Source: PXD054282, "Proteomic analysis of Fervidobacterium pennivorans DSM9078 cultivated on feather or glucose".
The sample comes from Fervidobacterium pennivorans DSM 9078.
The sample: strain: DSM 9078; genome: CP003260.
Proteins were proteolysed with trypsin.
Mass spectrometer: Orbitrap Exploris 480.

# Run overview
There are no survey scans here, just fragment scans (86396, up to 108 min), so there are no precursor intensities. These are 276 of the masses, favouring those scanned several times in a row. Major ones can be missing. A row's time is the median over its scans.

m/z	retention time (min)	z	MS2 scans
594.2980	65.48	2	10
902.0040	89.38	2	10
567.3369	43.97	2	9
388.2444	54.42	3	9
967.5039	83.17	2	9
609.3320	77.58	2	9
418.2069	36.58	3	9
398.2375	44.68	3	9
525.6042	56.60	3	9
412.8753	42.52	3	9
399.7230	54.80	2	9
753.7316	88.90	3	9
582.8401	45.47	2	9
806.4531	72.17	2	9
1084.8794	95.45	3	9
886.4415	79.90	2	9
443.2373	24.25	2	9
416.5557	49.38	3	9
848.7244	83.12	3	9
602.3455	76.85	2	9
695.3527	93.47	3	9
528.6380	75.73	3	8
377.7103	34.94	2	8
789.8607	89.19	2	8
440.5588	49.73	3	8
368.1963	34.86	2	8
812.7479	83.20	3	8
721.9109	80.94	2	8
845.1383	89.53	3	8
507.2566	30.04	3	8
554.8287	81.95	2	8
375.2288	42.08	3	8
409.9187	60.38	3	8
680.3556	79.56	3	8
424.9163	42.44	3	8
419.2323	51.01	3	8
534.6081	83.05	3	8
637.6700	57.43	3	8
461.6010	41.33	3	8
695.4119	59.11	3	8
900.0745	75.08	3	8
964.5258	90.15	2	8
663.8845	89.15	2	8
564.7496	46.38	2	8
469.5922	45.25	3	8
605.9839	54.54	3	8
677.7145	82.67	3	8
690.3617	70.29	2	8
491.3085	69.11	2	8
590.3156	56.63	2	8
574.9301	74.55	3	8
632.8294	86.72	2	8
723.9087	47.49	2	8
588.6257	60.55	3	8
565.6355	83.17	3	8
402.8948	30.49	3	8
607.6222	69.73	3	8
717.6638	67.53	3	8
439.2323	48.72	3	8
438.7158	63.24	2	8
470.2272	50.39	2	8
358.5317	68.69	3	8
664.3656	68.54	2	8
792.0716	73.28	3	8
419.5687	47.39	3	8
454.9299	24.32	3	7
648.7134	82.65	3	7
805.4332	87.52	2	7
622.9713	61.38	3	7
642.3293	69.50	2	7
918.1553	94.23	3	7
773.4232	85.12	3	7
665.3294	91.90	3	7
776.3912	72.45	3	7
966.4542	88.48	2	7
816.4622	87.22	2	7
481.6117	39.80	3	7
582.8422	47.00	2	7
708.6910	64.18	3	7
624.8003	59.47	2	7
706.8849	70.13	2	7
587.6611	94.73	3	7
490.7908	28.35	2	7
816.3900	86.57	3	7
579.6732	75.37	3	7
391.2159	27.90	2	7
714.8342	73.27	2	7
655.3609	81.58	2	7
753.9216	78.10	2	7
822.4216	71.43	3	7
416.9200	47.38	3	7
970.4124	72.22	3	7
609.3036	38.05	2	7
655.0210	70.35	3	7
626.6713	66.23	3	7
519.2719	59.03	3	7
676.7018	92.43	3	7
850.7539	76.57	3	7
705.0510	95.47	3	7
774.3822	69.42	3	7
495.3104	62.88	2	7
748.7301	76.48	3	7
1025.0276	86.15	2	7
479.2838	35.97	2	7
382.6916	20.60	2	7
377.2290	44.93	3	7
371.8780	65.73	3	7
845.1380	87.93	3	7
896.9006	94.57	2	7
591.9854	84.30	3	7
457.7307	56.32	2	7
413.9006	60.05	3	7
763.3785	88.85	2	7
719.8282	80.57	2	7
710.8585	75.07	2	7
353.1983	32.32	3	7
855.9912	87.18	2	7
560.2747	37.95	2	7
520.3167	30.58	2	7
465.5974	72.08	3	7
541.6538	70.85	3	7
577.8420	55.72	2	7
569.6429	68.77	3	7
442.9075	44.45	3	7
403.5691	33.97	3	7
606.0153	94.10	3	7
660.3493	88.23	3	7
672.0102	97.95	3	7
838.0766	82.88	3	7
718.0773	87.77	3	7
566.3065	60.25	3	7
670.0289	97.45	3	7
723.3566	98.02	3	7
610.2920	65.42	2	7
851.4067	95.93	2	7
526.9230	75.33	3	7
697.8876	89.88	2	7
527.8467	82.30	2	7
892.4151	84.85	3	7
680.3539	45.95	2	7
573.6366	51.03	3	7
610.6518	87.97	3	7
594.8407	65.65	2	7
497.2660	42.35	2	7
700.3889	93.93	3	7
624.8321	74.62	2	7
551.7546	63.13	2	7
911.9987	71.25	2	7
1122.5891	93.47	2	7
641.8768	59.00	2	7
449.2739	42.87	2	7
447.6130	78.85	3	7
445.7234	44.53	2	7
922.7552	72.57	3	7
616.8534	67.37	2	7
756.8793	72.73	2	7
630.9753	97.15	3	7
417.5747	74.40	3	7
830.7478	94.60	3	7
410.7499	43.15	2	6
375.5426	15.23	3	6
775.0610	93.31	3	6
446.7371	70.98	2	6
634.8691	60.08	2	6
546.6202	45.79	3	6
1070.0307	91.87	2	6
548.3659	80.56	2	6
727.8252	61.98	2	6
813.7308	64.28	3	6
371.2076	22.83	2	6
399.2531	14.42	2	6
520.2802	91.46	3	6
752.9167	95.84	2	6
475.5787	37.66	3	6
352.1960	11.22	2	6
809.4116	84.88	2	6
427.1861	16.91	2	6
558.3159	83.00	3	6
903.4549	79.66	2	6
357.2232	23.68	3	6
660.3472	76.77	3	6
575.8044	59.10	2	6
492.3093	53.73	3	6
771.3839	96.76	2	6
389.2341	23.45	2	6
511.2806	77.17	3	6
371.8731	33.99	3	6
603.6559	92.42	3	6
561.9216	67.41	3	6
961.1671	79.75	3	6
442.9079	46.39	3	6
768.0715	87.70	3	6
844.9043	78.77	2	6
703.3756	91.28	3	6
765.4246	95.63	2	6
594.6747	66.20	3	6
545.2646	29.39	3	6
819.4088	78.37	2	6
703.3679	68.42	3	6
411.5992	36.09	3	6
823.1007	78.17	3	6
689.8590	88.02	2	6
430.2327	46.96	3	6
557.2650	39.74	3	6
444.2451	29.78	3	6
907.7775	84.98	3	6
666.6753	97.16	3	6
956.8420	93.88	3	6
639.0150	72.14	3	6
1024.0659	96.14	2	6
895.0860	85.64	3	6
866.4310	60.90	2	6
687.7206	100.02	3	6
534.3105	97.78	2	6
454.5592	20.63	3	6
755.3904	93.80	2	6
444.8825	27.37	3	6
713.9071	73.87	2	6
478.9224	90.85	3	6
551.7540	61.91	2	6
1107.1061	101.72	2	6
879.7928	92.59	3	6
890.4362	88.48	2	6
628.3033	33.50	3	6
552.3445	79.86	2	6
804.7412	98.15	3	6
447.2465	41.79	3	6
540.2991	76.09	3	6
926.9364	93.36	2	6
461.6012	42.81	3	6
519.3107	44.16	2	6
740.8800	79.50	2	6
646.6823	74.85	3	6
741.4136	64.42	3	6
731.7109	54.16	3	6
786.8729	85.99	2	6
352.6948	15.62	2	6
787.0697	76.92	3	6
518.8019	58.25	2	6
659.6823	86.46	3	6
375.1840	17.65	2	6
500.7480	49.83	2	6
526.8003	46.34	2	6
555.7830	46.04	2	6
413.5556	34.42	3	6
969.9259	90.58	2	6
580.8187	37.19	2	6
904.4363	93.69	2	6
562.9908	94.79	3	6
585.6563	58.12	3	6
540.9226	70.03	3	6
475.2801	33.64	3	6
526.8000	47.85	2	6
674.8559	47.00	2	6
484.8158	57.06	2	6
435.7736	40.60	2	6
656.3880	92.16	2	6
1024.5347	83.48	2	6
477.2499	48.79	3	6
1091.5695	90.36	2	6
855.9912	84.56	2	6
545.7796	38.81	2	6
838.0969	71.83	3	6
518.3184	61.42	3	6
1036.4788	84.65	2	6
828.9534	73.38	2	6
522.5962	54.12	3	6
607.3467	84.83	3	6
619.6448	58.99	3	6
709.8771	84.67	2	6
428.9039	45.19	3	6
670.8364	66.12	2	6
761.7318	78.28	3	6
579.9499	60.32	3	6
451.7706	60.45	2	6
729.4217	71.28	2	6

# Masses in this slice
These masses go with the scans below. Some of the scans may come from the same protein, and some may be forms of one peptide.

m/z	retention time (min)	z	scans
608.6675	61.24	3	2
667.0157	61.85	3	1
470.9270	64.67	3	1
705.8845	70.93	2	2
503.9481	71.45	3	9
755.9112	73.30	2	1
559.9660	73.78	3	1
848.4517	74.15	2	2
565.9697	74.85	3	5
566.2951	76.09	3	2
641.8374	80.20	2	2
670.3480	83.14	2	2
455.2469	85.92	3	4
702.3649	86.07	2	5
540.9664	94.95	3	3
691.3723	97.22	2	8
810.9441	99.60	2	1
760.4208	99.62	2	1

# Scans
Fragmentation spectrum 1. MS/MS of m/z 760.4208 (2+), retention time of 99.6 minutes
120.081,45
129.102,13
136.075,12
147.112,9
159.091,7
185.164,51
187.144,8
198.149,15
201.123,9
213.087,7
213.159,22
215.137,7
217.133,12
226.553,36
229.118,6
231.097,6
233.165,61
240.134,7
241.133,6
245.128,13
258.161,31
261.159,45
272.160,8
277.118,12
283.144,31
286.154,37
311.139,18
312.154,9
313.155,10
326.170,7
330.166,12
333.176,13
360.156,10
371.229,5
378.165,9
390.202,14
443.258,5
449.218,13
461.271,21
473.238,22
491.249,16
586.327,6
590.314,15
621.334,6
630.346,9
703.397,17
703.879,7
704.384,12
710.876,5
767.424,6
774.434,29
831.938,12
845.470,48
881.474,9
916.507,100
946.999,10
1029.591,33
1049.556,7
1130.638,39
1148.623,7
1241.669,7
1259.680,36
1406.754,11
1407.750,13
Assignments:
ion	m/z
y1 +K	147.112
y3 +GE	333.176
y4 +K	461.271
y5 +E	590.314
y6 +L	703.397
y7 +A	774.434
y8 +A	845.470
y9 +A	916.507
y10 +I	1029.591
y11 +T	1130.638
y12 +E	1259.680
y12^2+	630.346
y13 +F	1406.754
y13^2+	703.879
b2 +LF	261.159
b3 +E	390.202
b4 +T	491.249
y1-H2O	129.102
y4-H2O	443.258
y12-H2O	1241.669
y12-H2O^2+	621.334
b4-H2O	473.238
b5-H2O	586.327
a2	233.165
internal TI-CO	187.144
internal ET-H2O	213.087
internal TI	215.137
internal ET	231.097
internal FE	277.118
internal FET-H2O	360.156
internal LEK	371.229
internal FET	378.165
immonium F	120.081
y13 M+1	1407.750
Likeliest peptide: LFETIAAALEKGEK
Probability correct: 0.99
Protein: Bacterial nucleoid DNA-binding protein (Ferpe_0009, H9U9H9)

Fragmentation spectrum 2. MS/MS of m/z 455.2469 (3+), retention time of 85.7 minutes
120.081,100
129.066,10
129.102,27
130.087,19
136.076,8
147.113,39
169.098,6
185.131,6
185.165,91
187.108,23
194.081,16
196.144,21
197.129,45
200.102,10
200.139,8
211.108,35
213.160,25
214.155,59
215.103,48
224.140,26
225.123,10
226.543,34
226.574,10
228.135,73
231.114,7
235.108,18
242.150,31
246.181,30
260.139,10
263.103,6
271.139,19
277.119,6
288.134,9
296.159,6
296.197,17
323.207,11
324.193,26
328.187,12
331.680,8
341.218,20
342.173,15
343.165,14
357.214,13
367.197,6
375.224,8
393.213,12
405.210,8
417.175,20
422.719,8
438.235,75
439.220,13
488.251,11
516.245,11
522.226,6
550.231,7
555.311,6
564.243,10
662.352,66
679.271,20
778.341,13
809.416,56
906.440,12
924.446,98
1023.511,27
Assignments:
ion	m/z
y1 +K	147.113
y2 +V	246.181
y3 +E	375.224
y6 +GT(-18.01)F	662.352
y6^2+	331.680
y7 +F	809.416
y7^2+	405.210
y8 +D	924.446
y9 +V	1023.511
b2 +VQ	228.135
b3 +L	341.218
b5 +VD	555.311
y1-H2O	129.102
y1-NH3	130.087
y3-H2O	357.214
y8-H2O	906.440
b2-NH3	211.108
b3-H2O	323.207
b3-NH3	324.193
a2	200.139
internal LV-CO	185.165
internal VD-CO	187.108
internal LV	213.160
internal QL-CO	214.155
internal VD	215.103
internal T(-18.01)F	231.114
internal DF-CO	235.108
internal QL	242.150
internal DF	263.103
internal FE	277.119
internal FGT(-18.01)	288.134
internal LVD	328.187
internal GT(-18.01)FE	417.175
immonium F	120.081
Likeliest peptide: VQLVDFGT(-18.01)FEVK
Probability correct: 0.80
Close rivals: VQLVDFGTFE(-18.01)VK 0.05
Same sequence; the site is what is uncertain.
Protein: Bacterial nucleoid DNA-binding protein (Ferpe_0009, H9U9H9)

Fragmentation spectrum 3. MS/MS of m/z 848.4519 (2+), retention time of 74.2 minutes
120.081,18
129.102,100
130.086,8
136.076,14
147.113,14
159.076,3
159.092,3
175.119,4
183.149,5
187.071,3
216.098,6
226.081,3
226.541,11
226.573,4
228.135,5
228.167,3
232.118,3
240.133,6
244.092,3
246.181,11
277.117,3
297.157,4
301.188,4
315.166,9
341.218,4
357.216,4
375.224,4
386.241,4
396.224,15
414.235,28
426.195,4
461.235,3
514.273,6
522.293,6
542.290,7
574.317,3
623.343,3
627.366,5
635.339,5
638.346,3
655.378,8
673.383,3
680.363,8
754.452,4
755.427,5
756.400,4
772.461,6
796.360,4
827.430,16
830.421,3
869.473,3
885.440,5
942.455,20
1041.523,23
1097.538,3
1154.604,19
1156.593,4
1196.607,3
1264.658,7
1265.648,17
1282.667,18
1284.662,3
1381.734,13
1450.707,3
Assignments:
ion	m/z
y1 +K	147.113
y2 +V	246.181
y3 +E	375.224
y4 +F	522.293
y5 +T	623.343
y6 +G	680.363
y7 +F	827.430
y8 +D	942.455
y9 +V	1041.523
y10 +L	1154.604
y11 +Q	1282.667
y12 +V	1381.734
b2 +GE	187.071
b3 +K	315.166
b4 +V	414.235
b5 +Q	542.290
b6 +L	655.378
b7 +V	754.452
b8 +D	869.473
y1-H2O	129.102
y1-NH3	130.086
y3-H2O	357.216
y11-H2O	1264.658
y11-NH3	1265.648
b3-H2O	297.157
b4-H2O	396.224
b6-NH3	638.346
b11-H2O	1156.593
a2	159.076
a4	386.241
internal VQ	228.135
internal FE	277.117
internal VQL	341.218
immonium F	120.081
Likeliest peptide: GEKVQLVDFGTFEVK
Probability correct: 0.99
Protein: Bacterial nucleoid DNA-binding protein (Ferpe_0009, H9U9H9)

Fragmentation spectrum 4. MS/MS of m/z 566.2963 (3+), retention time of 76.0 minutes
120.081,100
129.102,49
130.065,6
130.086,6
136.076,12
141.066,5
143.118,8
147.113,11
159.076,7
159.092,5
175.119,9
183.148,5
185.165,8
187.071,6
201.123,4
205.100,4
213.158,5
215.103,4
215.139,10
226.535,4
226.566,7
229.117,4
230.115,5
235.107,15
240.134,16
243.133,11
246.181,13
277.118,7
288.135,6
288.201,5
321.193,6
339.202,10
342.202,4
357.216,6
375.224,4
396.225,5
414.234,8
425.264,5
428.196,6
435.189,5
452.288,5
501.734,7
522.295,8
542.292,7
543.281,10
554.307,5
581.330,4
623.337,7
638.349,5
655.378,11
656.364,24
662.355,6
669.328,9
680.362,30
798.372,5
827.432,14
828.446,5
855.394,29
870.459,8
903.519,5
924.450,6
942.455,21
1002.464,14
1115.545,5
Relative to scan 3, the neutral mass is about 0.98 Da heavier. Shared peaks include that scan's y1, y2, y3, y4, y5, y6, y7 and y8. Moved by the same mass: scan 3's b5 to 543.281, b6 to 656.364, b8 to 870.459.
Assignments:
ion	m/z
y1 +K	147.113
y2 +V	246.181
y3 +E	375.224
y4 +F	522.295
y5 +T	623.337
y6 +G	680.362
y7 +F	827.432
y8 +D	942.455
b2 +GE	187.071
b4 +KV	414.234
b5 +Q(+0.98)	543.281
b6 +L	656.364
b8 +VD	870.459
y1-H2O	129.102
y1-NH3	130.086
y3-H2O	357.216
y6-H2O	662.355
y8-H2O	924.450
b4-H2O	396.225
b6-H2O	638.349
a2	159.076
internal LV-CO	185.165
internal VQ(+0.98)-CO	201.123
internal LV	213.158
internal VD	215.103
internal Q(+0.98)L-CO	215.139
internal VQ(+0.98)	229.117
internal Q(+0.98)L	243.133
internal FE	277.118
internal VQ(+0.98)L	342.202
internal GTFE	435.189
immonium F	120.081
Likeliest peptide: GEKVQ(+0.98)LVDFGTFEVK
Probability correct: 0.95
Protein: Bacterial nucleoid DNA-binding protein (Ferpe_0009, H9U9H9)

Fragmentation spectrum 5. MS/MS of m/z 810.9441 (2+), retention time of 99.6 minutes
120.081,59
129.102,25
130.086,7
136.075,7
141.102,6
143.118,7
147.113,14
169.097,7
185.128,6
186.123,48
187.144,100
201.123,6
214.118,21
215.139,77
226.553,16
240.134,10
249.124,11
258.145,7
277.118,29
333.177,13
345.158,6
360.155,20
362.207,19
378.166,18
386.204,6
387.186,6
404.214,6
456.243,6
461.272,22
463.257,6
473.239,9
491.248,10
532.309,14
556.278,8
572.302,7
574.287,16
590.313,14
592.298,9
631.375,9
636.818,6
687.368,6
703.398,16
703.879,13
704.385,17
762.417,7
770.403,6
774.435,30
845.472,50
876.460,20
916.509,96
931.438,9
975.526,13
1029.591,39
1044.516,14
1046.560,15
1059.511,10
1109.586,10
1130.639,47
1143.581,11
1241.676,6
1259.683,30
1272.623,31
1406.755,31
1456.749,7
Compared with scan 1, this peptide measures about 101.05 Da heavier. Shared peaks include scan 1's y7, y8, y9, y10, y11, y12, y13 and y13^2+. Shifted by that mass: that scan's b2 to 362.207 (b3 here), b3 to 491.248 (b4 here), b4 to 592.298 (b5 here).
Assignments:
ion	m/z
y1 +K	147.113
y3 +GE	333.177
y4 +K	461.272
y5 +E	590.313
y6 +L	703.398
y7 +A	774.435
y8 +A	845.472
y9 +A	916.509
y10 +I	1029.591
y11 +T	1130.639
y12 +E	1259.683
y13 +F	1406.755
y13^2+	703.879
b2 +TL	215.139
b3 +F	362.207
b4 +E	491.248
b5 +T	592.298
y1-H2O	129.102
y1-NH3	130.086
y2-H2O	258.145
y5-H2O	572.302
y12-H2O	1241.676
b4-H2O	473.239
b5-H2O	574.287
b6-H2O	687.368
a2	187.144
a4	463.257
internal IA	185.128
internal KG	186.123
internal AAA	214.118
internal FE-CO	249.124
internal FE	277.118
internal FET-H2O	360.155
internal FET	378.166
immonium F	120.081
y13^2+ M+1	704.385
Likeliest peptide: TLFETIAAALEKGEK
Probability correct: 0.99
Protein: Bacterial nucleoid DNA-binding protein (Ferpe_0009, H9U9H9)

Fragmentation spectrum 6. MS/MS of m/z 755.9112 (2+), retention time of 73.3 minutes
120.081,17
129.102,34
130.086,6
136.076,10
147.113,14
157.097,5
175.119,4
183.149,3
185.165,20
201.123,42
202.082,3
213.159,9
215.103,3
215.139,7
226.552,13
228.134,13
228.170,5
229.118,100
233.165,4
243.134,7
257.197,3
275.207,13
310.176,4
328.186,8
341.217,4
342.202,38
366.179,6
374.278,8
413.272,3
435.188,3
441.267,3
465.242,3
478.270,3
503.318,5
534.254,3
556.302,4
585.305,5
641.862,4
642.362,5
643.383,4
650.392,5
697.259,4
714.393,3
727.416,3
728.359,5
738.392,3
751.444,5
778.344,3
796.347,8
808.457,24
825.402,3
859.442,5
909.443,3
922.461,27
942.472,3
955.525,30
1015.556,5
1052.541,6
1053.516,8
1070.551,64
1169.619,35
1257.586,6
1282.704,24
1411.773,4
Assignments:
ion	m/z
y1 +K	147.113
y2 +K	275.207
y3 +V	374.278
y4 +E	503.318
y5 +F	650.392
y6 +T	751.444
y7 +G	808.457
y8 +F	955.525
y8^2+	478.270
y9 +D	1070.551
y10 +V	1169.619
y10^2+	585.305
y11 +L	1282.704
y11^2+	641.862
b2 +VQ(+0.98)	229.118
b3 +L	342.202
b4 +V	441.267
b5 +D	556.302
y1-H2O	129.102
y1-NH3	130.086
y2-H2O	257.197
y9-H2O	1052.541
y9-NH3	1053.516
a2	201.123
a4	413.272
internal LV-CO	185.165
internal LV	213.159
internal VD	215.103
internal Q(+0.98)L-CO	215.139
internal VK	228.170
internal Q(+0.98)L	243.134
internal LVD	328.186
internal GTFE	435.188
immonium F	120.081
y11^2+ M+1	642.362
Likeliest peptide: VQ(+0.98)LVDFGTFEVKK
Probability correct: 0.98
Protein: Bacterial nucleoid DNA-binding protein (Ferpe_0009, H9U9H9)

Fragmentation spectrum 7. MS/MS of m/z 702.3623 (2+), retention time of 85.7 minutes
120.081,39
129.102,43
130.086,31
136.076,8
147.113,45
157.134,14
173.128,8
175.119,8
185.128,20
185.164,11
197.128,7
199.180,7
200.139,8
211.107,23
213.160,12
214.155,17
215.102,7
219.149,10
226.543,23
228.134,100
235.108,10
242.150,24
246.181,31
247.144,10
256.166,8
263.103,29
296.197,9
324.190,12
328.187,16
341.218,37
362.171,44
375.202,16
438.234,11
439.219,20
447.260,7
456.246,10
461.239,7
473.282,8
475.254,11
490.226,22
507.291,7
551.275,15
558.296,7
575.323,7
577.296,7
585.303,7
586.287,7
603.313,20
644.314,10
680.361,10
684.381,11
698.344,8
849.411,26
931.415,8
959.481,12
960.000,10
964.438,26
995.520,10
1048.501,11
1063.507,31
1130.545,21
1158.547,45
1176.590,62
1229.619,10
Compared with scan 3, the neutral mass is about 292.18 Da lighter. The peaks in common include that scan's y1, y2 and y6. Shifted by that mass: scan 3's b8 to 577.296 (b5 here).
Assignments:
ion	m/z
y1 +K	147.113
y2 +V	246.181
y6	680.361
y8 +D(+21.98)F	964.438
y9 +V	1063.507
y10 +L	1176.590
b2 +VQ	228.134
b3 +L	341.218
b5 +VD(+21.98)	577.296
b10	1158.547
y1-H2O	129.102
y1-NH3	130.086
y11-NH3^2+	644.314
b2-NH3	211.107
b3-NH3	324.190
a2	200.139
a10	1130.545
internal LV-CO	185.164
internal LV	213.160
internal QL-CO	214.155
internal QL	242.150
immonium F	120.081
Likeliest peptide: VQLVDFGTFEVK + a sodium ion in place of a proton (+21.982 Da) (site open)
Probability correct: 0.90
Protein: Bacterial nucleoid DNA-binding protein (Ferpe_0009, H9U9H9)

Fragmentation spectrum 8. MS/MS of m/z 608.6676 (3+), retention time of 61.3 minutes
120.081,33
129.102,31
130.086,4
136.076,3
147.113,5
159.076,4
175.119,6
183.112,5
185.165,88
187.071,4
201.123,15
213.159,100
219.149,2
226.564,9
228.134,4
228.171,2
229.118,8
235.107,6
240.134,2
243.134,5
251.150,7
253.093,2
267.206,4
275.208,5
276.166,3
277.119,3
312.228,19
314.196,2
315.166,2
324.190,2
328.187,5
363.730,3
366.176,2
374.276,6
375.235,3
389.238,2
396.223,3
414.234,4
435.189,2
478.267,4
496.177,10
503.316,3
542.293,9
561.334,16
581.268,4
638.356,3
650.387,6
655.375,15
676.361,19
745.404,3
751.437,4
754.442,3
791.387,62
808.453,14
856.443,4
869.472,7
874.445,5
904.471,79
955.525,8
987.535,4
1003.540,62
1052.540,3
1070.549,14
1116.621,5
Compared with scan 3, the neutral mass is about 128.09 Da heavier. Shared peaks include scan 3's b2, b3, b4, b5, b6, b7, b8 and y1. Moved by the same mass: that scan's y2 to 374.276 (y3 here), y3 to 503.316 (y4 here), y4 to 650.387 (y5 here), y5 to 751.437 (y6 here), y6 to 808.453 (y7 here).
Assignments:
ion	m/z
y1 +K	147.113
y2 +K	275.208
y3 +V	374.276
y4 +E	503.316
y5 +F	650.387
y6 +T	751.437
y7 +G	808.453
y8 +F	955.525
y8^2+	478.267
y9 +D	1070.549
b2 +GE	187.071
b3 +K	315.166
b4 +V	414.234
b5 +Q	542.293
b6 +L	655.375
b6^2+	328.187
b7 +V	754.442
b8 +D	869.472
y1-H2O	129.102
y1-NH3	130.086
y9-H2O	1052.540
b4-H2O	396.223
b6-NH3	638.356
a2	159.076
internal GTFE	435.189
immonium F	120.081
Likeliest peptide: GEKVQLVDFGTFEVKK
Probability correct: 0.99
Protein: Bacterial nucleoid DNA-binding protein (Ferpe_0009, H9U9H9)
Further peaks fit a co-eluting peptide: VLVIDDSVVTR [z=2] - y1 175.119, b2 213.159, y2 276.166, b3 312.228, y3 375.235, y5 561.334, y6 676.361, y7 791.387, y8 904.471, y9 1003.540, y10 1116.621

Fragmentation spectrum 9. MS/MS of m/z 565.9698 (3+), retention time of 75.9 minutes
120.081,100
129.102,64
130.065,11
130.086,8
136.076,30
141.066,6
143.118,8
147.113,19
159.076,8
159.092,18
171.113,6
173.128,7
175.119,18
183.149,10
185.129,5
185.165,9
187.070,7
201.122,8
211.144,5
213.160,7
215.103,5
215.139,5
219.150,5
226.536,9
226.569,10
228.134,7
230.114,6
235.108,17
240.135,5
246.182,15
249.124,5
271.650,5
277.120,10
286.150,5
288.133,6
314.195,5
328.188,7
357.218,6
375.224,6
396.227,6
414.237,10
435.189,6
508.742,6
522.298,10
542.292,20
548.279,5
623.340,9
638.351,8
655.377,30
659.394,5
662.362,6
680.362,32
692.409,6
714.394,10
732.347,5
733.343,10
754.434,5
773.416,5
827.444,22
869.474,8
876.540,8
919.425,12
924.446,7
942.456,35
The same neutral mass as scan 3, in a different charge state, but 2 min later. The peaks in common include that scan's b8, y1, y2, y3, y4, y5, y6 and y8.
Assignments:
ion	m/z
y1 +K	147.113
y2 +V	246.182
y3 +E	375.224
y4 +F	522.298
y5 +T	623.340
y6 +G	680.362
y8 +DF	942.456
b2 +GE	187.070
b4 +KV	414.237
b5 +Q	542.292
b5^2+	271.650
b6 +L	655.377
b6^2+	328.188
b8 +VD	869.474
y1-H2O	129.102
y1-NH3	130.086
y3-H2O	357.218
y8-H2O	924.446
b4-H2O	396.227
b6-NH3	638.351
a2	159.076
internal LV-CO	185.165
internal LV	213.160
internal VD	215.103
internal VQ	228.134
internal TF	249.124
internal FE	277.120
internal GTFE	435.189
immonium F	120.081
Likeliest peptide: GEKVQLVDFGTFEVK
Probability correct: 0.99
Protein: Bacterial nucleoid DNA-binding protein (Ferpe_0009, H9U9H9)

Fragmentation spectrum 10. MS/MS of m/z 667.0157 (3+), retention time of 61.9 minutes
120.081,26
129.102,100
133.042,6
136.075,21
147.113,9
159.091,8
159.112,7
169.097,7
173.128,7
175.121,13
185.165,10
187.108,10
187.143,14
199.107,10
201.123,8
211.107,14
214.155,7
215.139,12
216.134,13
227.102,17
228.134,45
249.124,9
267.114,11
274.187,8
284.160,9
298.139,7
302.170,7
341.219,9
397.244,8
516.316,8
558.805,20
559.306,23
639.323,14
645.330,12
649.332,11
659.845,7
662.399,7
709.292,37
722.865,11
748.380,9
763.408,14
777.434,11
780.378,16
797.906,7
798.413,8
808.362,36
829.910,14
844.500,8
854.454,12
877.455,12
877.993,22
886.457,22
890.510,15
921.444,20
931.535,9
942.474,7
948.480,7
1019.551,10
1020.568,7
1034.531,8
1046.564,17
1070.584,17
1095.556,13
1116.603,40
Assignments:
ion	m/z
y1 +R	175.121
y11^2+	649.332
y12^2+ +F	722.865
y13^2+ +D	780.378
y14^2+ +V	829.910
y15^2+ +L	886.457
b2 +VQ	228.134
b3 +L	341.219
y13-CH4SO^2+	748.380
y15-CH4SO^2+	854.454
y15-H2O^2+	877.455
b2-NH3	211.107
immonium F	120.081
Likeliest peptide: VQLVDFGTFEVKKM(+15.99)EGR
Probability correct: 0.90
Protein: Bacterial nucleoid DNA-binding protein (Ferpe_0009, H9U9H9)

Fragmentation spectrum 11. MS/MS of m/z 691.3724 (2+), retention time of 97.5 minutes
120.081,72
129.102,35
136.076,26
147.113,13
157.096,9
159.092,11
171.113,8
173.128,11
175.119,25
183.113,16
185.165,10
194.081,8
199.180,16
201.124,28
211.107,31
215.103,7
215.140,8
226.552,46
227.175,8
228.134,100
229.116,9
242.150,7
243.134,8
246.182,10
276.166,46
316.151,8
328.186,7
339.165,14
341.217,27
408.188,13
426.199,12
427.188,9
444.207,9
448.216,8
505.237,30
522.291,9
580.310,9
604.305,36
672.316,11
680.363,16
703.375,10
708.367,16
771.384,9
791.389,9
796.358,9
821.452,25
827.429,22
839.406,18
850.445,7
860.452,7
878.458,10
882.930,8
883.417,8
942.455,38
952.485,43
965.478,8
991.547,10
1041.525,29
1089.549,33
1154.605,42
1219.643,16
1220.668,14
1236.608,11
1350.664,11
Compared with scan 7, this peptide measures about 21.98 Da lighter. Shared peaks include that scan's b2, b3, y1, y2 and y6. Moved by the same mass: scan 7's y8 to 942.455, y9 to 1041.525, y10 to 1154.605.
Assignments:
ion	m/z
y1 +K	147.113
y2 +V	246.182
y4 +FE	522.291
y6 +GT	680.363
y7 +F	827.429
y8 +D	942.455
y9 +V	1041.525
y10 +L	1154.605
b2 +VQ	228.134
b3 +L	341.217
b8	860.452
y1-H2O	129.102
b2-NH3	211.107
internal LVD	328.186
immonium F	120.081
Likeliest peptide: VQLVDFGTFEVK
Probability correct: 0.99
Protein: Bacterial nucleoid DNA-binding protein (Ferpe_0009, H9U9H9)
Further peaks fit a co-eluting peptide: KLLSEYGSLLDFVVGGDTR [z=3] - y1 175.119, y2 276.166, y4 448.216, y5 505.237, y6 604.305, y7 703.375, y8 850.445, b8 878.458, b9 991.547

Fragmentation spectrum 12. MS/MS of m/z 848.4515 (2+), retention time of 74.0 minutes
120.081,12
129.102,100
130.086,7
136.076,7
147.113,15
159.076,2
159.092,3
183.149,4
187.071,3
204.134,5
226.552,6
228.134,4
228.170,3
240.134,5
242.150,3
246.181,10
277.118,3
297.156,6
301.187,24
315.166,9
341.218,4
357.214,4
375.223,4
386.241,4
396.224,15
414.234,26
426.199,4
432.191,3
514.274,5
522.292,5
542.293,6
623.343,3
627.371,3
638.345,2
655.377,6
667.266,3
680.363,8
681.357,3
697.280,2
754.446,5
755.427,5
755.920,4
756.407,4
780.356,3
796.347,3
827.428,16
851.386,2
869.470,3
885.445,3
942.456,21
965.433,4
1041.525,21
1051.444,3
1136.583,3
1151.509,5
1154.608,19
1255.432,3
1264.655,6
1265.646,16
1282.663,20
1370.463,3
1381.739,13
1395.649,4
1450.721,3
Same precursor as scan 3 and at about the same time. Shared peaks include scan 3's y5, y6, y7, y8, y9, y10, y11 and y12.
Assignments:
ion	m/z
y1 +K	147.113
y2 +V	246.181
y3 +E	375.223
y4 +F	522.292
y5 +T	623.343
y6 +G	680.363
y7 +F	827.428
y8 +D	942.456
y9 +V	1041.525
y10 +L	1154.608
y11 +Q	1282.663
y12 +V	1381.739
b2 +GE	187.071
b3 +K	315.166
b4 +V	414.234
b5 +Q	542.293
b6 +L	655.377
b7 +V	754.446
b8 +D	869.470
b13	1450.721
y1-H2O	129.102
y1-NH3	130.086
y2-H2O	228.170
y3-H2O	357.214
y11-H2O	1264.655
y11-NH3	1265.646
b3-H2O	297.156
b4-H2O	396.224
b6-NH3	638.345
a2	159.076
a4	386.241
internal VQ	228.134
internal QL	242.150
internal FE	277.118
internal VQL	341.218
immonium F	120.081
Likeliest peptide: GEKVQLVDFGTFEVK
Probability correct: 0.99
Protein: Bacterial nucleoid DNA-binding protein (Ferpe_0009, H9U9H9)

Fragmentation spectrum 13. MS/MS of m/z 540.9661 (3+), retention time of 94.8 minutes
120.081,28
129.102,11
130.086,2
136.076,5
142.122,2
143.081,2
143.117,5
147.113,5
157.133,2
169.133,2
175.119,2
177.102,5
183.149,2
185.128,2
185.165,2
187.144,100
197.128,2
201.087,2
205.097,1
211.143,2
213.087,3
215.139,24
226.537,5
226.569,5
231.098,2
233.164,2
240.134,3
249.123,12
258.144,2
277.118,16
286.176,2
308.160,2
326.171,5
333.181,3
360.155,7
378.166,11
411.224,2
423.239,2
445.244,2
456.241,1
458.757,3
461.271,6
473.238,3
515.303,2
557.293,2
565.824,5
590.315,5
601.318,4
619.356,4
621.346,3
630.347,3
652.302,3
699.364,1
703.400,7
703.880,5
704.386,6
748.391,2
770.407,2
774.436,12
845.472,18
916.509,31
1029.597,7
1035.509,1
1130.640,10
Same neutral mass as scan 5, at another charge, but 5 min earlier. Shared peaks include scan 5's y5, y6, y7, y8, y9, y10, y11 and y13^2+.
Assignments:
ion	m/z
y1 +K	147.113
y3 +GE	333.181
y4 +K	461.271
y5 +E	590.315
y6 +L	703.400
y7 +A	774.436
y8 +A	845.472
y8^2+	423.239
y9 +A	916.509
y9^2+	458.757
y10 +I	1029.597
y10^2+	515.303
y11 +T	1130.640
y11^2+	565.824
y12^2+ +E	630.347
y13^2+ +F	703.880
b2 +TL	215.139
y1-H2O	129.102
y1-NH3	130.086
y2-H2O	258.144
y12-H2O^2+	621.346
b2-H2O	197.128
b4-H2O	473.238
a2	187.144
internal AA	143.081
internal IA-CO	157.133
internal IA	185.128
internal ET-H2O	213.087
internal ET	231.098
internal FE-CO	249.123
internal FE	277.118
internal TIA	286.176
internal FET-H2O	360.155
internal FET	378.166
immonium F	120.081
y13^2+ M+1	704.386
Likeliest peptide: TLFETIAAALEKGEK
Probability correct: 0.99
Protein: Bacterial nucleoid DNA-binding protein (Ferpe_0009, H9U9H9)

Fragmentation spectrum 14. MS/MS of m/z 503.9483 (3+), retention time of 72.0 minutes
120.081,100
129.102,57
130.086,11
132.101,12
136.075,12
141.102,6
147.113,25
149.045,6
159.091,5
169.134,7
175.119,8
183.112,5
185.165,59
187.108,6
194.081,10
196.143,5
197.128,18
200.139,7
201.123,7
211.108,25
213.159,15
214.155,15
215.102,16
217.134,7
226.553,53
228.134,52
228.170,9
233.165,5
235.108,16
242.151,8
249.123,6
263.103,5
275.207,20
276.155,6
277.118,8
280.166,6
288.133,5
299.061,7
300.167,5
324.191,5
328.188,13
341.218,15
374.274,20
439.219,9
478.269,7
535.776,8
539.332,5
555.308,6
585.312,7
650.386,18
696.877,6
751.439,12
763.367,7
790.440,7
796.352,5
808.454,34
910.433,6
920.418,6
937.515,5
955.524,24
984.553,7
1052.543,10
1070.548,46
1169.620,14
Relative to scan 6, the neutral mass is about 0.98 Da lighter. The peaks in common include scan 6's y5, y6, y7, y8, y8^2+, y9, y10 and y10^2+. Shifted by that mass: that scan's b2 to 228.134, b3 to 341.218, b5 to 555.308.
Assignments:
ion	m/z
y1 +K	147.113
y2 +K	275.207
y3 +V	374.274
y5 +FE	650.386
y6 +T	751.439
y7 +G	808.454
y8 +F	955.524
y8^2+	478.269
y9 +D	1070.548
y9^2+	535.776
y10 +V	1169.620
y10^2+	585.312
b2 +VQ	228.134
b3 +L	341.218
b5 +VD	555.308
y1-H2O	129.102
y1-NH3	130.086
y7-H2O	790.440
y8-H2O	937.515
y9-H2O	1052.543
y12-H2O^2+	696.877
b2-NH3	211.108
b3-NH3	324.191
a2	200.139
internal LV-CO	185.165
internal VD-CO	187.108
internal LV	213.159
internal QL-CO	214.155
internal VD	215.102
internal VK	228.170
internal DF-CO	235.108
internal QL	242.151
internal TF	249.123
internal DF	263.103
internal FE	277.118
internal LVD	328.188
immonium F	120.081
Likeliest peptide: VQLVDFGTFEVKK
Probability correct: 0.99
Protein: Bacterial nucleoid DNA-binding protein (Ferpe_0009, H9U9H9)

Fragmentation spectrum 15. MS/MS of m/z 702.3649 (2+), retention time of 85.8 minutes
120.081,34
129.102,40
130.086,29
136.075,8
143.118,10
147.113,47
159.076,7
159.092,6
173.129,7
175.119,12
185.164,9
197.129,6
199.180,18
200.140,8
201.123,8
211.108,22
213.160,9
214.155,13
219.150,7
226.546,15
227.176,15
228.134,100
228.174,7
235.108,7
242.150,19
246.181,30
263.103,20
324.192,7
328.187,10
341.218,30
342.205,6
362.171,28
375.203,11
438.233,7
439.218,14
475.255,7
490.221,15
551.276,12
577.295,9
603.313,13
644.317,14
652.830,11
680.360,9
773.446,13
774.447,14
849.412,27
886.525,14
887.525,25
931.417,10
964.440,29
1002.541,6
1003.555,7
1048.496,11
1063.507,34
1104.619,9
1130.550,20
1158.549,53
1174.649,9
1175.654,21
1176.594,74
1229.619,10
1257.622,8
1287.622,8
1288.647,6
Same precursor as scan 7 and at about the same time. Recurring here: that scan's b5, b10, y1, y2, y6, y8, y9 and y10.
Assignments:
ion	m/z
y1 +K	147.113
y2 +V	246.181
y6	680.360
y8 +D(+21.98)F	964.440
y9 +V	1063.507
y10 +L	1176.594
y11^2+ +Q	652.830
b2 +VQ	228.134
b3 +L	341.218
b5 +VD(+21.98)	577.295
b10	1158.549
b11 +V	1257.622
y1-H2O	129.102
y1-NH3	130.086
y11-NH3	1287.622
y11-NH3^2+	644.317
b2-NH3	211.108
b3-NH3	324.192
a2	200.140
a10	1130.550
a11	1229.619
internal GT	159.076
internal LV-CO	185.164
internal LV	213.160
internal QL-CO	214.155
internal QL	242.150
immonium F	120.081
Likeliest peptide: VQLVDFGTFEVK + a sodium ion in place of a proton (+21.982 Da) (site open)
Probability correct: 0.90
Protein: Bacterial nucleoid DNA-binding protein (Ferpe_0009, H9U9H9)

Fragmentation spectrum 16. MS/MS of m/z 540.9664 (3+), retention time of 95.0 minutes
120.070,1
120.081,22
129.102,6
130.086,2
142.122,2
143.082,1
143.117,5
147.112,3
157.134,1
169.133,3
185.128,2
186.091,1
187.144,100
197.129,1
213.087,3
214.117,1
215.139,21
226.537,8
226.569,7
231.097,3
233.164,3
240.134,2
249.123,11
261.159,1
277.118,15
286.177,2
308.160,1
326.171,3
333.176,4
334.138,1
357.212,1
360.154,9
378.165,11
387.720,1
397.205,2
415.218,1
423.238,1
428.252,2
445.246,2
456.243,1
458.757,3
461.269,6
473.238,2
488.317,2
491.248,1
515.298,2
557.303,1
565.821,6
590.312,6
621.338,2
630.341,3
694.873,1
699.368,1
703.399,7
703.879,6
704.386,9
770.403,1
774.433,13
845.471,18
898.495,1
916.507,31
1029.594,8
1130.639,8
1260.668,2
Same precursor as scan 13 and at about the same time. Shared peaks include that scan's y9, y9^2+, y10, y10^2+, y11, y11^2+, y12^2+ and y13^2+.
Assignments:
ion	m/z
y1 +K	147.112
y3 +GE	333.176
y4 +K	461.269
y5 +E	590.312
y6 +L	703.399
y7 +A	774.433
y7^2+	387.720
y8 +A	845.471
y8^2+	423.238
y9 +A	916.507
y9^2+	458.757
y10 +I	1029.594
y10^2+	515.298
y11 +T	1130.639
y11^2+	565.821
y12^2+ +E	630.341
y13^2+ +F	703.879
b2 +TL	215.139
b4 +FE	491.248
y1-H2O	129.102
y1-NH3	130.086
y9-H2O	898.495
y12-H2O^2+	621.338
y13-H2O^2+	694.873
b2-H2O	197.129
b4-H2O	473.238
a2	187.144
internal AA	143.082
internal IA-CO	157.134
internal IA	185.128
internal ET-H2O	213.087
internal AAA	214.117
internal ET	231.097
internal LF-CO	233.164
internal FE-CO	249.123
internal LF	261.159
internal FE	277.118
internal TIA	286.177
internal TIAA	357.212
internal FET-H2O	360.154
internal FET	378.165
internal ETIA	415.218
internal LEKG	428.252
immonium F	120.081
y13^2+ M+1	704.386
Likeliest peptide: TLFETIAAALEKGEK
Probability correct: 0.99
Protein: Bacterial nucleoid DNA-binding protein (Ferpe_0009, H9U9H9)

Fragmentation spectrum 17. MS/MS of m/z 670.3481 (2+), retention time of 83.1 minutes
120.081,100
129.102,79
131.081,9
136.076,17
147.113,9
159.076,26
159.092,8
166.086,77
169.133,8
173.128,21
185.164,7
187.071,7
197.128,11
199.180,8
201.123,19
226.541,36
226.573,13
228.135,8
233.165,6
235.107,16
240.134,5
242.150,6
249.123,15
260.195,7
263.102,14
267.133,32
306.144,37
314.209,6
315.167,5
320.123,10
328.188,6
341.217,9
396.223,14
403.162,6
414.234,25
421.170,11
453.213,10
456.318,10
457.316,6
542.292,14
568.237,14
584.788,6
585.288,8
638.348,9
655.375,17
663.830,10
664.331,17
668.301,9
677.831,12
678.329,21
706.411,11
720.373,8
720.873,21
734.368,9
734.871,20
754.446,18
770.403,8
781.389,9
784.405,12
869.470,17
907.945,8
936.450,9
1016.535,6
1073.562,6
Against scan 9, the neutral mass is about 356.21 Da lighter. The peaks in common include scan 9's b2, b4, b5, b6, b6^2+ and b8. Shifted by that mass: scan 9's y4 to 166.086 (y1 here), y5 to 267.133 (y2 here).
Assignments:
ion	m/z
y1 +F	166.086
y2 +T	267.133
b2 +GE	187.071
b3 +K	315.167
b4 +V	414.234
b5 +Q	542.292
b6 +L	655.375
b6^2+	328.188
b7 +V	754.446
b8 +D	869.470
b9 +F	1016.535
b10 +G	1073.562
y2-H2O	249.123
y3-H2O	306.144
y4-H2O	453.213
y5-H2O	568.237
b4-H2O	396.223
b6-NH3	638.348
a2	159.076
internal VQ	228.135
internal DF-CO	235.107
internal QL	242.150
internal DF	263.102
internal DFG	320.123
internal VQL	341.217
internal DFGT	421.170
immonium F	120.081
Likeliest peptide: GEKVQLVDFGTF
Probability correct: 0.99
Protein: Bacterial nucleoid DNA-binding protein (Ferpe_0009, H9U9H9)

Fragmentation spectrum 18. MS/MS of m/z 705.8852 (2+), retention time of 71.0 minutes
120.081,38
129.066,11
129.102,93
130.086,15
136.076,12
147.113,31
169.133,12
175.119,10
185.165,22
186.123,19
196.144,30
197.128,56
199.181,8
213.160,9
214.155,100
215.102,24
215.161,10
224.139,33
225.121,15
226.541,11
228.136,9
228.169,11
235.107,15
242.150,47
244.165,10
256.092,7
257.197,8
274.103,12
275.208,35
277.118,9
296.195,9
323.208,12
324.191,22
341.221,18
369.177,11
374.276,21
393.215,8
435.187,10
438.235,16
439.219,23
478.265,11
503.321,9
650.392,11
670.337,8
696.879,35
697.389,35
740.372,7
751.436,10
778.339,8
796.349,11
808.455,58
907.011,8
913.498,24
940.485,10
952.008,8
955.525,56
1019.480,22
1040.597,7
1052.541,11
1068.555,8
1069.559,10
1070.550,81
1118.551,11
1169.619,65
Compared with scan 14, the neutral mass is about 99.07 Da lighter. Recurring here: that scan's y3, y5, y6, y7, y8, y8^2+, y9 and y10. Moved by the same mass: that scan's b3 to 242.150 (b2 here).
Assignments:
ion	m/z
y1 +K	147.113
y2 +K	275.208
y3 +V	374.276
y4 +E	503.321
y5 +F	650.392
y6 +T	751.436
y7 +G	808.455
y8 +F	955.525
y8^2+	478.265
y9 +D	1070.550
y10 +V	1169.619
b2 +QL	242.150
b3 +V	341.221
y1-H2O	129.102
y1-NH3	130.086
y2-H2O	257.197
y9-H2O	1052.541
b2-H2O	224.139
b2-NH3	225.121
b3-H2O	323.208
b3-NH3	324.191
b4-H2O	438.235
b4-NH3	439.219
b9-H2O	1019.480
b10-H2O	1118.551
a2	214.155
precursor-H2O^2+	696.879
internal LV-CO	185.165
internal LV	213.160
internal VD	215.102
internal VK	228.169
internal FE	277.118
internal GTFE	435.187
immonium F	120.081
Likeliest peptide: QLVDFGTFEVKK
Probability correct: 0.99
Protein: Bacterial nucleoid DNA-binding protein (Ferpe_0009, H9U9H9)

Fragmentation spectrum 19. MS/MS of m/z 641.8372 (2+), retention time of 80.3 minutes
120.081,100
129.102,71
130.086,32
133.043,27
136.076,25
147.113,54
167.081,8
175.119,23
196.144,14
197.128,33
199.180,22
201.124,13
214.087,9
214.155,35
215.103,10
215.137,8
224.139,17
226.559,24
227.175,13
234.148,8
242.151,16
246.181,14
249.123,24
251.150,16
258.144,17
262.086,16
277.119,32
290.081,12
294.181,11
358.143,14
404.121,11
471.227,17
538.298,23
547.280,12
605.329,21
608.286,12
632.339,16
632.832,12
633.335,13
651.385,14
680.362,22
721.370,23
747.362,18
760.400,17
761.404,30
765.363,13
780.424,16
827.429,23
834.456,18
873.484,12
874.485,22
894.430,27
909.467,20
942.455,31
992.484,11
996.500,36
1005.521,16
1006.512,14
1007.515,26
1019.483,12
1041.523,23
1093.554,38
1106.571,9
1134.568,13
Compared with scan 11, this peptide measures about 99.07 Da lighter. Recurring here: scan 11's y1, y2, y6, y7, y8 and y9. Moved by the same mass: that scan's b3 to 242.151 (b2 here).
Assignments:
ion	m/z
y1 +K	147.113
y2 +V	246.181
y6	680.362
y7 +F	827.429
y8 +D	942.455
y9 +V	1041.523
b2 +QL	242.151
y1-H2O	129.102
y1-NH3	130.086
y5-H2O	605.329
b2-H2O	224.139
b9-H2O	1019.483
a2	214.155
precursor-H2O^2+	632.832
immonium F	120.081
precursor-H2O^2+ M+1	633.335
Likeliest peptide: QLVDFGTFEVK
Probability correct: 0.99
Protein: Bacterial nucleoid DNA-binding protein (Ferpe_0009, H9U9H9)

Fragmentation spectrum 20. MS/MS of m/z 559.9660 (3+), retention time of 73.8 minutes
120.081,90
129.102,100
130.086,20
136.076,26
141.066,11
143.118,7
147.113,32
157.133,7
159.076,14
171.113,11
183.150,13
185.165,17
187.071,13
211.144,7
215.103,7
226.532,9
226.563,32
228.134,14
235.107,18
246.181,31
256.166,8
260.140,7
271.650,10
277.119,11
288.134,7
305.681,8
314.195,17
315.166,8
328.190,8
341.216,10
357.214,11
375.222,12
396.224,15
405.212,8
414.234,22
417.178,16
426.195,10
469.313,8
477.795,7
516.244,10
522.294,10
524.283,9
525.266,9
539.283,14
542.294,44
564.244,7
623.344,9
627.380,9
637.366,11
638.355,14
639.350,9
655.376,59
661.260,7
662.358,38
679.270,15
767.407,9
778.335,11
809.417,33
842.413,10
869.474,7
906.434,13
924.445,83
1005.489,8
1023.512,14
Against scan 9, the neutral mass is about 18.01 Da lighter. Recurring here: that scan's b5^2+, b6, b6^2+, b8, y1, y2, y3 and y4. Moved by the same mass: scan 9's y8 to 924.445.
Assignments:
ion	m/z
y1 +K	147.113
y2 +V	246.181
y3 +E	375.222
y4 +F	522.294
y7 +FGT(-18.01)	809.417
y7^2+	405.212
y8 +D	924.445
y9 +V	1023.512
b2 +GE	187.071
b3 +K	315.166
b4 +V	414.234
b5 +Q	542.294
b5^2+	271.650
b6 +L	655.376
b6^2+	328.190
b8 +VD	869.474
y1-H2O	129.102
y1-NH3	130.086
y3-H2O	357.214
y8-H2O	906.434
b4-H2O	396.224
b5-H2O	524.283
b5-NH3	525.266
b6-H2O	637.366
b6-NH3	638.355
a2	159.076
a6	627.380
internal GT(-18.01)	141.066
internal VD	215.103
internal VQ	228.134
internal FE	277.119
internal FGT(-18.01)	288.134
internal VQL	341.216
internal GT(-18.01)FE	417.178
internal KVQL	469.313
immonium F	120.081
Likeliest peptide: GEKVQLVDFGT(-18.01)FEVK
Probability correct: 0.80
Protein: Bacterial nucleoid DNA-binding protein (Ferpe_0009, H9U9H9), if the peptide is right

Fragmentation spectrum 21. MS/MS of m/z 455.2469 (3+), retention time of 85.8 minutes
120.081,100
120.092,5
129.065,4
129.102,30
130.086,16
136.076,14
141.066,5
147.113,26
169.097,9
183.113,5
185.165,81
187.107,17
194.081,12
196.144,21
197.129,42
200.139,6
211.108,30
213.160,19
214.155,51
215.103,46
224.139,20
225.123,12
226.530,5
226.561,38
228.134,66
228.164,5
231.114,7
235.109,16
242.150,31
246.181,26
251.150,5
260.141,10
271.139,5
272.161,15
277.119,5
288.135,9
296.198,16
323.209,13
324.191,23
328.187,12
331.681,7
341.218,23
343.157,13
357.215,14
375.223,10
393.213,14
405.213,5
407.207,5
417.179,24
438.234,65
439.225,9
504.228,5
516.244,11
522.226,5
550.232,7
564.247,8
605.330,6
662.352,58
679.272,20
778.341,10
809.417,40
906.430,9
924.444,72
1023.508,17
Compared with scan 11, the neutral mass is about 18.01 Da lighter. Shared peaks include scan 11's b2, b3, y1 and y2. Moved by the same mass: scan 11's y6 to 662.352, y7 to 809.417, y8 to 924.444, y9 to 1023.508.
Assignments:
ion	m/z
y1 +K	147.113
y2 +V	246.181
y3 +E	375.223
y5 +T(-18.01)F	605.330
y6 +G	662.352
y6^2+	331.681
y7 +F	809.417
y7^2+	405.213
y8 +D	924.444
y9 +V	1023.508
b2 +VQ	228.134
b3 +L	341.218
y1-H2O	129.102
y1-NH3	130.086
y3-H2O	357.215
y8-H2O	906.430
b2-NH3	211.108
b3-H2O	323.209
b3-NH3	324.191
a2	200.139
internal GT(-18.01)	141.066
internal LV-CO	185.165
internal VD-CO	187.107
internal LV	213.160
internal QL-CO	214.155
internal VD	215.103
internal T(-18.01)F	231.114
internal QL	242.150
internal FE	277.119
internal FGT(-18.01)	288.135
internal LVD	328.187
internal GT(-18.01)FE	417.179
immonium F	120.081
Likeliest peptide: VQLVDFGT(-18.01)FEVK
Probability correct: 0.85
Close rivals: VQLVDFGTFE(-18.01)VK 0.05
Same sequence; the site is what is uncertain.
Protein: Bacterial nucleoid DNA-binding protein (Ferpe_0009, H9U9H9)

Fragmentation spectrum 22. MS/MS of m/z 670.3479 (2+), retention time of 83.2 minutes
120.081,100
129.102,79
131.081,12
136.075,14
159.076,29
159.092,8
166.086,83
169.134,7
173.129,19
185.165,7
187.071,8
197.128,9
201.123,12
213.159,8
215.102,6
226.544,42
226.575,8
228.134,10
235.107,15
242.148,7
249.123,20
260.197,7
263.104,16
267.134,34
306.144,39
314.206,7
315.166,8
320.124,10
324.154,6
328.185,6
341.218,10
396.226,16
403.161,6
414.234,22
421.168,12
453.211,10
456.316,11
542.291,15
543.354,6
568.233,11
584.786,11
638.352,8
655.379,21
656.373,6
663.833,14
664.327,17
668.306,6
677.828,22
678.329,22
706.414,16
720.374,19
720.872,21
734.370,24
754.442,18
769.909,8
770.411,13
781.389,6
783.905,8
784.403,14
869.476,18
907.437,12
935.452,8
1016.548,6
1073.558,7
The same precursor as scan 17 and at about the same time. The peaks in common include that scan's b5, b6, b7, b8, b9, b10, y1 and y2.
Assignments:
ion	m/z
y1 +F	166.086
y2 +T	267.134
y3 +G	324.154
b2 +GE	187.071
b3 +K	315.166
b4 +V	414.234
b5 +Q	542.291
b6 +L	655.379
b7 +V	754.442
b8 +D	869.476
b9 +F	1016.548
b10 +G	1073.558
y2-H2O	249.123
y3-H2O	306.144
y4-H2O	453.211
y5-H2O	568.233
b4-H2O	396.226
b6-NH3	638.352
a2	159.076
internal LV-CO	185.165
internal LV	213.159
internal VD	215.102
internal VQ	228.134
internal DF-CO	235.107
internal QL	242.148
internal DF	263.104
internal DFG	320.124
internal LVD	328.185
internal VQL	341.218
internal DFGT	421.168
immonium F	120.081
Likeliest peptide: GEKVQLVDFGTF
Probability correct: 0.99
Protein: Bacterial nucleoid DNA-binding protein (Ferpe_0009, H9U9H9)

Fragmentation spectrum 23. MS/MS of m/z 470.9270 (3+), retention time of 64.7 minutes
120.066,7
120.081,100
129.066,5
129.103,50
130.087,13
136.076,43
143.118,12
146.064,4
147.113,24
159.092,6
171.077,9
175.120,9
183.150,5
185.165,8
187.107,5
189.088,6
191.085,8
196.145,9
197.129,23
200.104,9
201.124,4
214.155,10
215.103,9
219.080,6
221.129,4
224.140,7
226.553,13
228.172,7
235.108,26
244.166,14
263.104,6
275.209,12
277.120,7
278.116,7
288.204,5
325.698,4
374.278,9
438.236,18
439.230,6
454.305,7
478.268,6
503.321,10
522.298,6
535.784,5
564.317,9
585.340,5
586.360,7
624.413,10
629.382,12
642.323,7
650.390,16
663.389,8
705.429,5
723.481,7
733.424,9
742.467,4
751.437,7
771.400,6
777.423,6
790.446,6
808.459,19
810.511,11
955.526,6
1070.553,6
The same neutral mass as scan 18, in a different charge state, but 6 min earlier. Shared peaks include that scan's y3, y4, y5, y6, y7, y8, y8^2+ and y9.
Assignments:
ion	m/z
y1 +K	147.113
y2 +K	275.209
y3 +V	374.278
y4 +E	503.321
y5 +F	650.390
y5^2+	325.698
y6 +T	751.437
y7 +G	808.459
y8 +F	955.526
y8^2+	478.268
y9 +D	1070.553
y9^2+	535.784
y1-H2O	129.103
y1-NH3	130.087
y6-H2O	733.424
y7-H2O	790.446
b2-H2O	224.140
b4-H2O	438.236
b6-H2O	642.323
a2	214.155
internal VD-CO	187.107
internal VD	215.103
internal VK	228.172
internal DF-CO	235.108
internal DF	263.104
internal FE	277.120
immonium F	120.081
Likeliest peptide: QLVDFGTFEVKK
Probability correct: 0.99
Protein: Bacterial nucleoid DNA-binding protein (Ferpe_0009, H9U9H9)

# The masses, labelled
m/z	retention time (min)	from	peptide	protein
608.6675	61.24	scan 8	GEKVQLVDFGTFEVKK	Bacterial nucleoid DNA-binding protein (H9U9H9)
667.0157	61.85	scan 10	VQLVDFGTFEVKKM(+15.99)EGR	Bacterial nucleoid DNA-binding protein (H9U9H9)
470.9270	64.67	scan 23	QLVDFGTFEVKK	Bacterial nucleoid DNA-binding protein (H9U9H9)
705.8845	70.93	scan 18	QLVDFGTFEVKK	Bacterial nucleoid DNA-binding protein (H9U9H9)
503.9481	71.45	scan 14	VQLVDFGTFEVKK	Bacterial nucleoid DNA-binding protein (H9U9H9)
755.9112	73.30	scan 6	VQ(+0.98)LVDFGTFEVKK	Bacterial nucleoid DNA-binding protein (H9U9H9)
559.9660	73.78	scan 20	GEKVQLVDFGT(-18.01)FEVK (uncertain)	Bacterial nucleoid DNA-binding protein (H9U9H9), if the peptide is right
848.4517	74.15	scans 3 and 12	GEKVQLVDFGTFEVK	Bacterial nucleoid DNA-binding protein (H9U9H9)
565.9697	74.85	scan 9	GEKVQLVDFGTFEVK	Bacterial nucleoid DNA-binding protein (H9U9H9)
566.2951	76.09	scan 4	GEKVQ(+0.98)LVDFGTFEVK	Bacterial nucleoid DNA-binding protein (H9U9H9)
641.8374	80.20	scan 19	QLVDFGTFEVK	Bacterial nucleoid DNA-binding protein (H9U9H9)
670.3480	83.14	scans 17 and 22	GEKVQLVDFGTF	Bacterial nucleoid DNA-binding protein (H9U9H9)
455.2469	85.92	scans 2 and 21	VQLVDFGT(-18.01)FEVK (site uncertain)	Bacterial nucleoid DNA-binding protein (H9U9H9)
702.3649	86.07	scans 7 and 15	VQLVDFGTFEVK, carrying a sodium ion in place of a proton (+21.982 Da) at an undetermined site	Bacterial nucleoid DNA-binding protein (H9U9H9)
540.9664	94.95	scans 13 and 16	TLFETIAAALEKGEK	Bacterial nucleoid DNA-binding protein (H9U9H9)
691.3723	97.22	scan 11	VQLVDFGTFEVK	Bacterial nucleoid DNA-binding protein (H9U9H9)
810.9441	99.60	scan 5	TLFETIAAALEKGEK	Bacterial nucleoid DNA-binding protein (H9U9H9)
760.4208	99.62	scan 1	LFETIAAALEKGEK	Bacterial nucleoid DNA-binding protein (H9U9H9)

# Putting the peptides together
- Scans 1, 2, 3, 4, 5, 6, 7, 8, 9, 10, 11, 12, 13, 14, 15, 16, 17, 18, 19, 21, 22 and 23: 10 peptides of Bacterial nucleoid DNA-binding protein (Ferpe_0009, H9U9H9). These scans cover residues 27-58 of its 91 residues. Scan 20 may belong here too.